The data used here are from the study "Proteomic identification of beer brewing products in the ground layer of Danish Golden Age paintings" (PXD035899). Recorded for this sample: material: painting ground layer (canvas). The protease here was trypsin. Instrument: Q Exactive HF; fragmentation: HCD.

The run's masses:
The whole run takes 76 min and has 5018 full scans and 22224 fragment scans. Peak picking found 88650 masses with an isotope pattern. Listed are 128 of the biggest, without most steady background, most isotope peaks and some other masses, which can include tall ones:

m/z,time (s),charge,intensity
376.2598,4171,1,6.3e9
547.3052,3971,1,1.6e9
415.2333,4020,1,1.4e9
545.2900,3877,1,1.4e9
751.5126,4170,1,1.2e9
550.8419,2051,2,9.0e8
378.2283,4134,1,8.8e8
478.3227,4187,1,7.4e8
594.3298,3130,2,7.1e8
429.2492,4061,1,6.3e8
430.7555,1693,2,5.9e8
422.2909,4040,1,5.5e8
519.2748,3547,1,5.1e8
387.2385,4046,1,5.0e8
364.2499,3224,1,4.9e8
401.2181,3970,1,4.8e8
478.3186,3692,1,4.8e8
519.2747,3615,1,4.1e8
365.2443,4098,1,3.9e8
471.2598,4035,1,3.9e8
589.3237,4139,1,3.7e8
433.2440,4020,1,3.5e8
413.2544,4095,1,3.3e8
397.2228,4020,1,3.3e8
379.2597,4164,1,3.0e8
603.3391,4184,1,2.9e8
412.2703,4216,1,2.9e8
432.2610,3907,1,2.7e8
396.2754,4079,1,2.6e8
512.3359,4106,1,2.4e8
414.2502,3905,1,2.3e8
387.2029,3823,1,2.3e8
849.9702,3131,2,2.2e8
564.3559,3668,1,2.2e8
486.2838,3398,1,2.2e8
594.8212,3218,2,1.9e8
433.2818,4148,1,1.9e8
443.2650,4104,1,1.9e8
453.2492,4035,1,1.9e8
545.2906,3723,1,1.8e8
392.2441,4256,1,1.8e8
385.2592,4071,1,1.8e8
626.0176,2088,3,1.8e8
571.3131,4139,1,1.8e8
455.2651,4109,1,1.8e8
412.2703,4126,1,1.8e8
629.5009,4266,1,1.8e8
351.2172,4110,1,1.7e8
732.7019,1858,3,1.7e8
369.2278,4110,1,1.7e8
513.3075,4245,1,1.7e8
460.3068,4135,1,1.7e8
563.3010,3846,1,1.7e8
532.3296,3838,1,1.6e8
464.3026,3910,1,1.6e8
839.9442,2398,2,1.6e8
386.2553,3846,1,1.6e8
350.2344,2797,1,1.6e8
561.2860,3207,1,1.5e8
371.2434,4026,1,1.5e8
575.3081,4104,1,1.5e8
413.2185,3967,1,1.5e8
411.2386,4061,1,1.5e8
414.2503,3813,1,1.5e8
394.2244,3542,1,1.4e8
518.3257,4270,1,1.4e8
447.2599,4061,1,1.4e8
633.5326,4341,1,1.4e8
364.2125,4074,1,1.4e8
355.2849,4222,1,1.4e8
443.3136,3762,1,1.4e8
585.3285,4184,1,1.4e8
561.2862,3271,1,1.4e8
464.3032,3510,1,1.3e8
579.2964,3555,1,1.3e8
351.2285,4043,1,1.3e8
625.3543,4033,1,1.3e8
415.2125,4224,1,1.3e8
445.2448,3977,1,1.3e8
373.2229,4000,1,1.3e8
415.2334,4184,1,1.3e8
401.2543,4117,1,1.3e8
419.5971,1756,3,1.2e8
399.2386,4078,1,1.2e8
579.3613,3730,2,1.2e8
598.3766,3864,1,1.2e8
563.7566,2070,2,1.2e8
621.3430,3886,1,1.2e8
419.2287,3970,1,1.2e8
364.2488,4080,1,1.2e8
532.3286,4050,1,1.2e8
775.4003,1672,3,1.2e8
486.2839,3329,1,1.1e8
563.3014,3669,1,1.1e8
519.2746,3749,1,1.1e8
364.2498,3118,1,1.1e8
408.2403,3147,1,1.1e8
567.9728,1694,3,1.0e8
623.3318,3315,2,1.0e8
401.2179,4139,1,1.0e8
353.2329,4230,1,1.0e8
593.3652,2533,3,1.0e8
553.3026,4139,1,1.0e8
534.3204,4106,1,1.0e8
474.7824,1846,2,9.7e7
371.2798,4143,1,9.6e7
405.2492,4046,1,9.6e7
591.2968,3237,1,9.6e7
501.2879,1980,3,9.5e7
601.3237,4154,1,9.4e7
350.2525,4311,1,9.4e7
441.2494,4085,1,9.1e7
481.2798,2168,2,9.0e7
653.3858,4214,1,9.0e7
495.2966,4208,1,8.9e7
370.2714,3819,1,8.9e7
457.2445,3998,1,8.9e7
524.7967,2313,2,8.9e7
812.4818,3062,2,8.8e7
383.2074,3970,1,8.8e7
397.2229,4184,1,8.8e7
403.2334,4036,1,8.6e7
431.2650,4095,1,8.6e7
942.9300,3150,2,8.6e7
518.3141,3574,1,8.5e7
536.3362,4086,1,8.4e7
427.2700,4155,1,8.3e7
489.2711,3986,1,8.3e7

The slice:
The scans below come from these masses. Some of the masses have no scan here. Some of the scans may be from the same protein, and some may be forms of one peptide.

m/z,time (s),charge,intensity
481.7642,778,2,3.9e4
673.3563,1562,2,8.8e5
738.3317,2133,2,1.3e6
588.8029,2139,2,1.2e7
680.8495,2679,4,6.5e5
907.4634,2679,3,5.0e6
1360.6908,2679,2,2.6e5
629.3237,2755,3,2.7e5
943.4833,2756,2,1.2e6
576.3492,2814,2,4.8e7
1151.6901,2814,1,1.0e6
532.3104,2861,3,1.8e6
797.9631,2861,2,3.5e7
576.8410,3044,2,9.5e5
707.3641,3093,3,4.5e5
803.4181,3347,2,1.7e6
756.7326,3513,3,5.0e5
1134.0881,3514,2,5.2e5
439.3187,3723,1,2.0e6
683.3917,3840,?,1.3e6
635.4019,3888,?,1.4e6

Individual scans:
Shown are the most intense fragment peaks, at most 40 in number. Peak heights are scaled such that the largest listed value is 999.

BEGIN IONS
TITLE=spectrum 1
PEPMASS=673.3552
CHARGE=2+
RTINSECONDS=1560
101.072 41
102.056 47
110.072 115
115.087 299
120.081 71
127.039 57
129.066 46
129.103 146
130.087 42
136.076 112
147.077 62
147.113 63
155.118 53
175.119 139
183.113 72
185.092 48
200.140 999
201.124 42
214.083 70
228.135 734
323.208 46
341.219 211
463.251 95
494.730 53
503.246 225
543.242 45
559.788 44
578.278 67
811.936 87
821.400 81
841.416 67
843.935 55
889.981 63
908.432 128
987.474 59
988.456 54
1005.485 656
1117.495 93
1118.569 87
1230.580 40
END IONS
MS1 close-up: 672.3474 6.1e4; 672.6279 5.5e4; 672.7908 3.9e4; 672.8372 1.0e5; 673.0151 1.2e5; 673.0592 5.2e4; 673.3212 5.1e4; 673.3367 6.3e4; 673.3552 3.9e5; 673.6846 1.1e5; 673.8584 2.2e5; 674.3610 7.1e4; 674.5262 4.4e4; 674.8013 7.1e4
Matched peaks:
200.140  a2+
228.135  b2+
1005.485  y10+
503.246  y10++
341.219  b3+
129.103  y1-H2O+
908.432  y9+
463.251  y4+
1118.569  y11+
821.400  y8+
578.278  y5+
147.113  y1+
987.474  y10-H2O+
988.456  y10-NH3+
494.730  y10-NH3++
185.092  internal PS
323.208  b3-H2O+
543.242  internal PSGSVD
559.788  y11++
130.087  y1-NH3+
Peptide call: NILPSGSVDNTTK
Confidence in the match: near certain

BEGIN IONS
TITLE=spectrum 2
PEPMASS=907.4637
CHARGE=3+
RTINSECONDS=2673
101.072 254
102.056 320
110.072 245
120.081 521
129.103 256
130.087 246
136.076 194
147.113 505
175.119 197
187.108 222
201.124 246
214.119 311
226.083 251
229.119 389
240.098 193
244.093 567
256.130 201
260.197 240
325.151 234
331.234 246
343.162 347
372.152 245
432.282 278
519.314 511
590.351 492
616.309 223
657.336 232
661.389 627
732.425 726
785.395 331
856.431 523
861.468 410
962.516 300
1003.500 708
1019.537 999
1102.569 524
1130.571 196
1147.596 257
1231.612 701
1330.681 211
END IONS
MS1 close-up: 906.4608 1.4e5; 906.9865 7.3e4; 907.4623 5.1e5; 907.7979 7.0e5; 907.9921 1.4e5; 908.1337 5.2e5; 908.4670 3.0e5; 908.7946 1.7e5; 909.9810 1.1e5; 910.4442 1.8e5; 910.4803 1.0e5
Matched peaks:
1019.537  y11+
732.425  y8+
1003.500  b9+
1231.612  b11+
661.389  y7+
244.093  internal NE
1102.569  b10+
856.431  b8+
120.081  imm. F
519.314  y5+
147.113  y1+
590.351  y6+
861.468  y9+
229.119  internal VE
343.162  internal EVN
785.395  b7+
102.056  imm. E
214.119  internal VN
962.516  y10+
432.282  y4+
1147.596  y12+
129.103  y1-H2O+
101.072  imm. Q
226.083  internal NE-H2O
331.234  y3+
130.087  y1-NH3+
201.124  internal VE-CO
372.152  internal NEQ
110.072  imm. H
260.197  y2+
325.151  internal EVN-H2O
657.336  b6+
616.309  b11++
187.108  b2+
1330.681  b12+
256.130  b3-H2O+
1130.571  y12-NH3+
Peptide call: VSSVFHQAFVEVNEQGTEAAASTAIK
Confidence in the match: near certain

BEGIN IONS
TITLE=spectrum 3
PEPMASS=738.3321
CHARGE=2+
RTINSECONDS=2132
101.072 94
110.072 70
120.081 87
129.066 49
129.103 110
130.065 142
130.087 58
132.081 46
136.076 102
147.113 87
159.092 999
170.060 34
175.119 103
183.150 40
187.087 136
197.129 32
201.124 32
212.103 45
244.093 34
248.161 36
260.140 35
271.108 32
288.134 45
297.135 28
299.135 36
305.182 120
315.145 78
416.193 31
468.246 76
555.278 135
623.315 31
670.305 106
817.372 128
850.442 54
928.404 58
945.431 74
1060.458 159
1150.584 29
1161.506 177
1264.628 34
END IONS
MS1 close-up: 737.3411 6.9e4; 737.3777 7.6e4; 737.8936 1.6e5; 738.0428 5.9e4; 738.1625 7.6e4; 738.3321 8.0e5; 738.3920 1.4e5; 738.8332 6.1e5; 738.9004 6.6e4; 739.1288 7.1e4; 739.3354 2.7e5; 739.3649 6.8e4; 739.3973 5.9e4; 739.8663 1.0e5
Matched peaks:
159.092  imm. W
1161.506  y10+
1060.458  y9+
555.278  y5+
817.372  y7+
305.182  y3+
129.103  y1-H2O+
670.305  y6+
136.076  imm. Y
101.072  a2+
147.113  y1+
120.081  imm. F
315.145  b3+
468.246  y4+
945.431  y8+
928.404  y8-NH3+
130.087  y1-NH3+
129.066  b2+
288.134  internal WT
248.161  y2+
260.140  internal WT-CO
244.093  internal DQ
416.193  b4+
297.135  b3-H2O+
Peptide call: GAWTDQFDSYGTK
Confidence in the match: near certain

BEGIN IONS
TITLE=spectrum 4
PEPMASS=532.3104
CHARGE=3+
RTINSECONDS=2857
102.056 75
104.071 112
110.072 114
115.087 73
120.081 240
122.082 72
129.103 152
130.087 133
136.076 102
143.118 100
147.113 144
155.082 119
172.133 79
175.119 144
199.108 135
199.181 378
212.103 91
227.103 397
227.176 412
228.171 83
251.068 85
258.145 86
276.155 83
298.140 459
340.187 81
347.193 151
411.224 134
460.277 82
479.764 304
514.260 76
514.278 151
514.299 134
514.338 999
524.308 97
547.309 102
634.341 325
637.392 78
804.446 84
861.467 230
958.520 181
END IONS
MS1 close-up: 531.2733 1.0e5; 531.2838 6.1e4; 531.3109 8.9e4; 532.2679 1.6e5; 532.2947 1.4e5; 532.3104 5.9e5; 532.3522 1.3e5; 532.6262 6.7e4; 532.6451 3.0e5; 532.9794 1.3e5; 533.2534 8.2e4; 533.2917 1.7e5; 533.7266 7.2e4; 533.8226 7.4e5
Matched peaks:
298.140  internal PEA
227.176  b2+
199.181  a2+
634.341  y6+
479.764  y10++
861.467  y9+
958.520  y10+
129.103  y1-H2O+
347.193  y3+
147.113  y1+
411.224  internal LPEA
130.087  y1-NH3+
547.309  y5+
212.103  internal PGG
258.145  y2-H2O+
804.446  y8+
276.155  y2+
460.277  y4+
340.187  internal LPE
637.392  b6+
102.056  imm. E
Peptide call: ILLPEAPGGLSSLAEK
Confidence in the match: near certain

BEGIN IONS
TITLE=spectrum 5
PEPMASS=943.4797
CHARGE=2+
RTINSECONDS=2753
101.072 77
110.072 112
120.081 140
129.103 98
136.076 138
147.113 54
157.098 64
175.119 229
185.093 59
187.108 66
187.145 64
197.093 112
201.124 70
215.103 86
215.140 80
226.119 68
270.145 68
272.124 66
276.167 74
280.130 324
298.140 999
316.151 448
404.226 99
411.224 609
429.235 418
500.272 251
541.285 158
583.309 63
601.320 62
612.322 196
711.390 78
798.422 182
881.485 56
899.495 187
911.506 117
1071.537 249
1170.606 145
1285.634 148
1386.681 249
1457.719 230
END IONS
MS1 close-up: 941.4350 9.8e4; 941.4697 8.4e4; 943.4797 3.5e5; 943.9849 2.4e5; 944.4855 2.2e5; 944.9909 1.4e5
Matched peaks:
298.140  b3-H2O+
411.224  b4-H2O+
316.151  b3+
429.235  b4+
500.272  b5+
1386.681  y12+
1071.537  y9+
1457.719  y13+
175.119  y1+
612.322  y5+
798.422  y7+
541.285  y4+
1285.634  y11+
1170.606  y10+
911.506  y8+
110.072  imm. H
197.093  b2-H2O+
404.226  y3+
215.103  b2+
215.140  internal TL
711.390  y6+
101.072  imm. Q
276.167  y2+
201.124  internal LS
187.108  a2+
187.145  internal TL-CO
583.309  b6-H2O+
601.320  b6+
Peptide call: [Acetyl]-ATTLATDVC[Carbamidomethyl]LSVAHQTR
Confidence in the match: near certain

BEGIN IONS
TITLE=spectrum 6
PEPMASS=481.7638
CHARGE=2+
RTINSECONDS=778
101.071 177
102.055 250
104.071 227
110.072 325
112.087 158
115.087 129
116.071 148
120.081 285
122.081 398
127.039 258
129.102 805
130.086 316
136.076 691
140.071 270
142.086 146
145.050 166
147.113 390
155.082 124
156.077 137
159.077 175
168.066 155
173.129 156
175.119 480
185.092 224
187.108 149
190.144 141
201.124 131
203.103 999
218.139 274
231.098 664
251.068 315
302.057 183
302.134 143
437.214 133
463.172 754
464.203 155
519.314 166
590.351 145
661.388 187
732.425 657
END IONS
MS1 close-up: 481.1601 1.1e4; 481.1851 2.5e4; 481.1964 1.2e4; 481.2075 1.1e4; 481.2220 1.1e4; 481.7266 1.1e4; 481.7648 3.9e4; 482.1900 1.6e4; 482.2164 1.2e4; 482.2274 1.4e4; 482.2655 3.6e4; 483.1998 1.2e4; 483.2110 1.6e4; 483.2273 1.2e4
Compared with scan 2, the neutral mass is about 1757.86 Da lighter. Shared peaks include that scan's y1+, y5+, y6+, y7+ and y8+.
Matched peaks:
203.103  a2+
129.102  y1-H2O+
231.098  b2+
732.425  y8+
147.113  y1+
130.086  y1-NH3+
102.055  imm. E
661.388  y7+
519.314  y5+
590.351  y6+
302.134  b3+
Peptide call: TEAAASTAIK
Confidence in the match: near certain

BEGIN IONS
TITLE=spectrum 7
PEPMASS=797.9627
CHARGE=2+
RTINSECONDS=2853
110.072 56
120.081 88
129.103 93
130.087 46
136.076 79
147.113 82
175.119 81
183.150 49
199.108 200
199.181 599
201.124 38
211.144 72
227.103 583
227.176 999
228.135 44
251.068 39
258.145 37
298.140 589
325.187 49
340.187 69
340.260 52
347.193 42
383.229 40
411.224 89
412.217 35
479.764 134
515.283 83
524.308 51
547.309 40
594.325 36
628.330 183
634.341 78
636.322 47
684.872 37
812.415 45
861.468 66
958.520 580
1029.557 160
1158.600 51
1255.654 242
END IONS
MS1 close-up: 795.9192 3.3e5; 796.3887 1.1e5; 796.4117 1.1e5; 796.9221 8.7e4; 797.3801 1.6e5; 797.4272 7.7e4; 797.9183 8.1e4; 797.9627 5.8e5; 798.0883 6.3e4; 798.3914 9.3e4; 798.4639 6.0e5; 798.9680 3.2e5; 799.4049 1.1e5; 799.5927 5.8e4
Same neutral mass as scan 4, at another charge and at about the same time. The peaks in common include scan 4's b2+, y1+, y3+, y5+, y6+, y9+, y10+ and y10++.
Matched peaks:
227.176  b2+
199.181  a2+
298.140  internal PEA
227.103  internal PE
958.520  y10+
1255.654  y13+
199.108  internal PE-CO
628.330  y13++
1029.557  y11+
479.764  y10++
129.103  y1-H2O+
411.224  internal LPEA
515.283  y11++
147.113  y1+
634.341  y6+
211.144  internal LP
340.187  internal LPE
861.468  y9+
340.260  b3+
1158.600  y12+
183.150  internal LP-CO
325.187  internal PGGL
130.087  y1-NH3+
228.135  internal GGL
347.193  y3+
547.309  y5+
201.124  internal LS
684.872  y14++
258.145  y2-H2O+
412.217  internal PGGLS
Peptide call: ILLPEAPGGLSSLAEK
Confidence in the match: near certain

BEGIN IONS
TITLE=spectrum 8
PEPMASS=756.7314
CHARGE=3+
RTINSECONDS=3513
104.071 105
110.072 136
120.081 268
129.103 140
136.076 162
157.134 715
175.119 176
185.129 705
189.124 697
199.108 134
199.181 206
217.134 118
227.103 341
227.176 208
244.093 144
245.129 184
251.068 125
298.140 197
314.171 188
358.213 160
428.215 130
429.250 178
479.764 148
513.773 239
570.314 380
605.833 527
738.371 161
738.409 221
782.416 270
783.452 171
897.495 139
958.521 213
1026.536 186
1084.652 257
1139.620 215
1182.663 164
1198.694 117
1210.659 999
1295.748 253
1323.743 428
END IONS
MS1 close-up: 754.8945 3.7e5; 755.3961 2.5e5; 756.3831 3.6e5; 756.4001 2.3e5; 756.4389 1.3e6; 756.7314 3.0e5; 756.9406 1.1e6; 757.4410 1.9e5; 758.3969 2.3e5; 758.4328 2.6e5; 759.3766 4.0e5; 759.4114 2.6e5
Matched peaks:
120.081  imm. F
738.409  b14++
958.521  y17++
1026.536  y19-H2O++
175.119  y1+
199.108  b2+
Peptide call: TPPGFLTAPPSRRPSSRAGC[Carbamidomethyl]R
Confidence in the match: long shot
Could also be: QFSM[Oxidation]YILLPEAPGGLSSLAEK picked at isotope +1 - long shot
Another sequence also explains some of the peaks.

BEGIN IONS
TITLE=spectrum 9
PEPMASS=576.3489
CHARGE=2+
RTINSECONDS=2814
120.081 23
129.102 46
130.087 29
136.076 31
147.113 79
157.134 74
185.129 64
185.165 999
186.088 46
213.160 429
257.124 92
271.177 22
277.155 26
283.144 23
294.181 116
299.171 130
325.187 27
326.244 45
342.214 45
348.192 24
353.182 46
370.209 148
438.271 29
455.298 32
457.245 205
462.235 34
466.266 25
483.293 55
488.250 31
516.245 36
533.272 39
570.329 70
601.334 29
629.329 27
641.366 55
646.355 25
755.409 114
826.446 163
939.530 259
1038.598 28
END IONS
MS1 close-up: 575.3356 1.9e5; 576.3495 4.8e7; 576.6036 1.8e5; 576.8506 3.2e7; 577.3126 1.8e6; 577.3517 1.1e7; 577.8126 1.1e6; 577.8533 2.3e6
Matched peaks:
185.165  a2+
213.160  b2+
939.530  y8+
457.245  y3+
826.446  y7+
370.209  internal LANA
299.171  internal LAN
294.181  y2+
755.409  y6+
257.124  internal ANA
147.113  y1+
157.134  internal LA-CO
570.329  y4+
185.129  internal LA
641.366  y5+
186.088  internal AN
129.102  y1-H2O+
326.244  b3+
462.235  internal NALY
136.076  imm. Y
130.087  y1-NH3+
1038.598  y9+
277.155  y2-NH3+
348.192  internal ALY
120.081  imm. F
Peptide call: LVLANALYFK
Confidence in the match: near certain

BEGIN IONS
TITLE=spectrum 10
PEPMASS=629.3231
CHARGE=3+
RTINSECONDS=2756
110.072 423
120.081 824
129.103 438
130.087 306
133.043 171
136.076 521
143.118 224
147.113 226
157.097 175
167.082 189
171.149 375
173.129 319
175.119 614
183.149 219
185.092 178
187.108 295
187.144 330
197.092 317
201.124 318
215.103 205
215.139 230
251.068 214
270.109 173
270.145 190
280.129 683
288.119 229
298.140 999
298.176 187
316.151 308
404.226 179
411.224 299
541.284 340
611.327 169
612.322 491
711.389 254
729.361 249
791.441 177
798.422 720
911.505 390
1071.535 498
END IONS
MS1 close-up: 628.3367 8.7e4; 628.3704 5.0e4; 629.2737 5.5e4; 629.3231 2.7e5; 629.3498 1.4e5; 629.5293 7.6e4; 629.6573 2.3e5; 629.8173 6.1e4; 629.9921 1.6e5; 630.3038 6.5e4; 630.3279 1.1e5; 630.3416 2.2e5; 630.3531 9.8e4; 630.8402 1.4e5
The same neutral mass as scan 5, in a different charge state and at about the same time. The peaks in common include scan 5's y1+, y3+, y4+, y5+, y6+, y7+, y8+ and y9+.
Matched peaks:
298.140  b3-H2O+
798.422  y7+
175.119  y1+
1071.535  y9+
612.322  y5+
110.072  imm. H
911.505  y8+
541.284  y4+
187.144  internal TL-CO
173.129  internal LS-CO
201.124  internal LS
197.092  b2-H2O+
316.151  b3+
411.224  b4-H2O+
187.108  a2+
711.389  y6+
729.361  y13++
215.139  internal TL
288.119  internal ATD
215.103  b2+
404.226  y3+
270.109  internal ATD-H2O
133.043  imm. C(cam)
Peptide call: [Acetyl]-ATTLATDVC[Carbamidomethyl]LSVAHQTR
Confidence in the match: near certain

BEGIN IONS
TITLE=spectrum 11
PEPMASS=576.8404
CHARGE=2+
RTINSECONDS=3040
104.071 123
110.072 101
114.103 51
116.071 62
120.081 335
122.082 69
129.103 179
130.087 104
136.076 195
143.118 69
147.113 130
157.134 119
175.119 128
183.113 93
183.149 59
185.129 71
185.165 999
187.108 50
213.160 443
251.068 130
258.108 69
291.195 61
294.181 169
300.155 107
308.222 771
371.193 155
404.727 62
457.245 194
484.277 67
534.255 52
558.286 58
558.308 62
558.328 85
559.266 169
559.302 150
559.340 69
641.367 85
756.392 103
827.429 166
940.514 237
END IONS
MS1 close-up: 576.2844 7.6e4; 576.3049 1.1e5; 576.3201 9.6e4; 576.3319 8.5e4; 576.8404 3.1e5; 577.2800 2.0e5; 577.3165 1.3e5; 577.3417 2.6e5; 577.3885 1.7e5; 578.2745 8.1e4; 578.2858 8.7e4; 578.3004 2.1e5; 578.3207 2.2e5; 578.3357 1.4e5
Compared with scan 9, the neutral mass is about 0.98 Da heavier. The peaks in common include scan 9's b2+, y1+, y2+, y3+ and y5+. Shifted by that mass: that scan's y6+ to 756.392, y7+ to 827.429, y8+ to 940.514.
Matched peaks:
185.165  a2+
213.160  b2+
120.081  imm. F
940.514  y8+
136.076  imm. Y
457.245  y3+
129.103  y1-H2O+
294.181  y2+
827.429  y7+
371.193  internal LAN[Deamidated]A
147.113  y1+
157.134  internal LA-CO
300.155  internal LAN[Deamidated]
130.087  y1-NH3+
756.392  y6+
641.367  y5+
185.129  internal LA
258.108  internal AN[Deamidated]A
Peptide call: LVLAN[Deamidated]ALYFK
Confidence in the match: near certain

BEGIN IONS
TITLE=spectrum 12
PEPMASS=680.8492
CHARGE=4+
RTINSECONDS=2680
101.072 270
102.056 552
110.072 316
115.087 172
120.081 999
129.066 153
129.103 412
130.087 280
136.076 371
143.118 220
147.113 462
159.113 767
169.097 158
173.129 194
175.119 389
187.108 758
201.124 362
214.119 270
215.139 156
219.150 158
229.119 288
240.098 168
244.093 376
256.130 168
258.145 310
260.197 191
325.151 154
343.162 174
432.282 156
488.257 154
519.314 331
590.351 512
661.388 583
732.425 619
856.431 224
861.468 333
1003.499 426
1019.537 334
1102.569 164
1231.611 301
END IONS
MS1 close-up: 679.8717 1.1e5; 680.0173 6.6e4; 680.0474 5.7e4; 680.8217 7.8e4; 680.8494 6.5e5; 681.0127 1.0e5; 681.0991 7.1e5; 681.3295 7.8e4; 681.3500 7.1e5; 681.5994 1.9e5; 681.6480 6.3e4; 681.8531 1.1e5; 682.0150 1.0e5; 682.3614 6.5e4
The same neutral mass as scan 2, in a different charge state and at about the same time. Shared peaks include that scan's y2+, y4+, y5+, y6+, y7+, y8+, y9+ and y11+.
Matched peaks:
120.081  imm. F
159.113  a2+
187.108  b2+
732.425  y8+
661.388  y7+
102.056  imm. E
590.351  y6+
147.113  y1+
1003.499  b9+
129.103  y1-H2O+
244.093  internal NE
201.124  internal VE-CO
1019.537  y11+
861.468  y9+
519.314  y5+
110.072  imm. H
1231.611  b11+
229.119  internal VE
130.087  y1-NH3+
101.072  imm. Q
214.119  internal VN
856.431  b8+
260.197  y2+
343.162  internal EVN
256.130  b3-H2O+
1102.569  b10+
169.097  b2-H2O+
432.282  y4+
325.151  internal EVN-H2O
Peptide call: VSSVFHQAFVEVNEQGTEAAASTAIK
Confidence in the match: near certain

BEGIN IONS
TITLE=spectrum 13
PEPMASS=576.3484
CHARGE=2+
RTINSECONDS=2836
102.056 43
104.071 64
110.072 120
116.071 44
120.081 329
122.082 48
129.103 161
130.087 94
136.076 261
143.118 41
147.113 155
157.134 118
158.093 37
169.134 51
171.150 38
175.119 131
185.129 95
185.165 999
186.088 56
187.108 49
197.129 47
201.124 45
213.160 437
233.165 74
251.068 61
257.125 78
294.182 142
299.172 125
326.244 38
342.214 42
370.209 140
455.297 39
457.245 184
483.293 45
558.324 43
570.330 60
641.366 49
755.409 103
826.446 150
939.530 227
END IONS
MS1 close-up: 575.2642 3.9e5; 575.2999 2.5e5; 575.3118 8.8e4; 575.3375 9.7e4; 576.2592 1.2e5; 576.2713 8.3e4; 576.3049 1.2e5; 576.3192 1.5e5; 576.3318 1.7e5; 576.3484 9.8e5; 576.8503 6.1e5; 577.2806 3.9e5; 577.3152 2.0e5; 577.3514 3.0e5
Same precursor as scan 9 and at about the same time. Shared peaks include that scan's y1+, y2+, y3+, y4+, y5+, y6+, y7+ and y8+.
Matched peaks:
185.165  a2+
213.160  b2+
120.081  imm. F
136.076  imm. Y
939.530  y8+
457.245  y3+
129.103  y1-H2O+
147.113  y1+
826.446  y7+
294.182  y2+
370.209  internal LANA
299.172  internal LAN
157.134  internal LA-CO
755.409  y6+
185.129  internal LA
130.087  y1-NH3+
257.125  internal ANA
570.330  y4+
186.088  internal AN
641.366  y5+
326.244  b3+
158.093  internal AN-CO
Peptide call: LVLANALYFK
Confidence in the match: near certain

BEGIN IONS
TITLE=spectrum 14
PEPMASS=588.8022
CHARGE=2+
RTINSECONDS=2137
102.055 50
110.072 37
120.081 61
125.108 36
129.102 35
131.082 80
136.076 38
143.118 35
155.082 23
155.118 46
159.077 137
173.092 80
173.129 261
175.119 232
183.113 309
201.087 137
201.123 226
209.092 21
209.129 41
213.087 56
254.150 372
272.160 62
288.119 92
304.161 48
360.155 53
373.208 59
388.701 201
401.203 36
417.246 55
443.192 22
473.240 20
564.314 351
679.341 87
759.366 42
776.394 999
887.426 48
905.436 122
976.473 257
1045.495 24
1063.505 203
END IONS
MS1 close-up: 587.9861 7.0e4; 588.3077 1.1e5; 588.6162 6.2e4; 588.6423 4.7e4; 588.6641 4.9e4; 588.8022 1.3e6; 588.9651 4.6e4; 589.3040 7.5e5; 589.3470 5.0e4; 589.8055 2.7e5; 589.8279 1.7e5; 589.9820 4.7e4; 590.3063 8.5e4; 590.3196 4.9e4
Matched peaks:
776.394  y6+
254.150  b3-H2O+
564.314  y4+
183.113  b2-H2O+
173.129  a2+
976.473  y8+
175.119  y1+
201.123  b2+
1063.505  y9+
388.701  y6++
201.087  internal AE
159.077  internal SA
905.436  y7+
288.119  internal SAE
679.341  y5+
131.082  internal SA-CO
173.092  internal AE-CO
272.160  b3+
120.081  imm. F
373.208  a4+
213.087  internal PD
417.246  y3+
360.155  internal PDF
102.055  imm. E
304.161  y2+
887.426  y7-H2O+
759.366  y6-NH3+
401.203  b4+
1045.495  y9-H2O+
473.240  internal PDFL
Peptide call: LSAEPDFLER
Confidence in the match: near certain

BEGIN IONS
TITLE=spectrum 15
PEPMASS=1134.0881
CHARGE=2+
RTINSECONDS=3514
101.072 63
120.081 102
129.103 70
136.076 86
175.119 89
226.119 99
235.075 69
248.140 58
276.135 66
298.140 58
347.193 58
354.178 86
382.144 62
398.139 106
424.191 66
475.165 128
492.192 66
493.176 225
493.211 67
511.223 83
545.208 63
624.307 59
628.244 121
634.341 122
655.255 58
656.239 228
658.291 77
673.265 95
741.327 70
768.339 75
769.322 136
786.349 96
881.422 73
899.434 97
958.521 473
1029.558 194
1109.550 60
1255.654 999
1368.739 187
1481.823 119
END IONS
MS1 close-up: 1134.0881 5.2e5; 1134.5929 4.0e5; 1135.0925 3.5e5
Relative to scan 7, this peptide measures about 672.25 Da heavier. Shared peaks include that scan's y3+, y6+, y10+, y11+ and y13+. Moved by the same mass: that scan's b2+ to 899.434 (b7+ here).
Matched peaks:
1255.654  y13+
958.521  y10+
656.239  b5-NH3+
493.176  b4-NH3+
1029.558  y11+
1368.739  y14+
769.322  b6-NH3+
634.341  y6+
1481.823  y15+
398.139  internal SM[Oxidation]Y
120.081  imm. F
226.119  internal APG
899.434  b7+
786.349  b6+
673.265  b5+
136.076  imm. Y
511.223  internal SM[Oxidation]YI
768.339  b6-H2O+
881.422  b7-H2O+
129.103  y1-H2O+
235.075  internal SM[Oxidation]
492.192  b4-H2O+
424.191  internal M[Oxidation]YI
276.135  b2+
545.208  internal FSM[Oxidation]Y
101.072  a1+
382.144  internal FSM[Oxidation]
347.193  y3+
298.140  internal PEA
248.140  a2+
655.255  b5-H2O+
Peptide call: QFSM[Oxidation]YILLPEAPGGLSSLAEK
Confidence in the match: near certain

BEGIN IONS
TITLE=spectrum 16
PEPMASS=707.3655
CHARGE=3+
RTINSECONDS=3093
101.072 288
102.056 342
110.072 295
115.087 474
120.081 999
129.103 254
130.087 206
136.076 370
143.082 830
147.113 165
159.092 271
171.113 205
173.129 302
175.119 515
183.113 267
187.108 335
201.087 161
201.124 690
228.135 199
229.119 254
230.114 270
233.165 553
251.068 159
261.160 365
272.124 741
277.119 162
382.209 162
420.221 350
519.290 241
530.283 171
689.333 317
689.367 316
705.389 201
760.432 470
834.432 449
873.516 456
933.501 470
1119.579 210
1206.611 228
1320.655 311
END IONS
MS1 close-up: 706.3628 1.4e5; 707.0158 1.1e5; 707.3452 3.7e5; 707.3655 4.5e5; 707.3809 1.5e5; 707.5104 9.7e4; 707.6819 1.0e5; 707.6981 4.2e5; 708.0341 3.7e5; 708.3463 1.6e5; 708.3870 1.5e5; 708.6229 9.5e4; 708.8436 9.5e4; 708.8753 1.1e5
Matched peaks:
143.082  b2+
272.124  b3+
175.119  y1+
115.087  a2+
933.501  y8+
834.432  y7+
420.221  y4+
102.056  imm. E
1320.655  y11+
101.072  imm. Q
159.092  imm. W
519.290  y5+
1206.611  y10+
1119.579  y9+
705.389  y6+
Peptide call: AAEVTTQVNSWVEK[Carboxymethyl]VTSGR
Confidence in the match: likely

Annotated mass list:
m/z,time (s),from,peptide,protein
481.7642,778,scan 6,TEAAASTAIK,Serpin-Z1B (P93693) (or a close relative)
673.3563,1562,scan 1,NILPSGSVDNTTK,Serpin-Z1B (P93693)
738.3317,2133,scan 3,GAWTDQFDSYGTK,Serpin-Z1B (P93693)
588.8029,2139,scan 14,LSAEPDFLER,Serpin-Z1B (P93693) (or a close relative)
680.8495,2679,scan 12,VSSVFHQAFVEVNEQGTEAAASTAIK,Serpin-Z1B (P93693) (or a close relative)
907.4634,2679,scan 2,VSSVFHQAFVEVNEQGTEAAASTAIK,Serpin-Z1B (P93693) (or a close relative)
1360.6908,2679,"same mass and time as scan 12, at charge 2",VSSVFHQAFVEVNEQGTEAAASTAIK,Serpin-Z1B (P93693) (or a close relative)
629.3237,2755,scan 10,[Acetyl]-ATTLATDVC[Carbamidomethyl]LSVAHQTR,Serpin domain-containing protein (A0A3B6TLW2)
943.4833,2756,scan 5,[Acetyl]-ATTLATDVC[Carbamidomethyl]LSVAHQTR,Serpin domain-containing protein (A0A3B6TLW2)
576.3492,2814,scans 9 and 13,LVLANALYFK,Serpin-Z1B (P93693) (or a close relative)
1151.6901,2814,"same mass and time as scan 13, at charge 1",LVLANALYFK,Serpin-Z1B (P93693) (or a close relative)
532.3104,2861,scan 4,ILLPEAPGGLSSLAEK,Serpin-Z1B (P93693) (or a close relative)
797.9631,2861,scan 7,ILLPEAPGGLSSLAEK,Serpin-Z1B (P93693) (or a close relative)
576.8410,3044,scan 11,LVLAN[Deamidated]ALYFK,Serpin-Z1B (P93693) (or a close relative)
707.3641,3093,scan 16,AAEVTTQVNSWVEK[Carboxymethyl]VTSGR (uncertain),"Serpin-Z1B (P93693) (or a close relative), if the peptide is right"
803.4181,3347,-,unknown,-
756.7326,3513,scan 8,TPPGFLTAPPSRRPSSRAGC[Carbamidomethyl]R (only a guess),-
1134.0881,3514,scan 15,QFSM[Oxidation]YILLPEAPGGLSSLAEK,Serpin-Z1B (P93693)
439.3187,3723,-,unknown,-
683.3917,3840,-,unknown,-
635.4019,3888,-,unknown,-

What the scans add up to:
- Scans 1, 2, 3, 4, 6, 7, 9, 11, 12, 13, 14 and 15: 8 peptides of Serpin-Z1B (P93693, Triticum aestivum). These scans cover residues 159-194, 241-271 and 329-354 of its 399 residues. 5 of the peptides could also come from a close relative. Scan 16 may belong here too.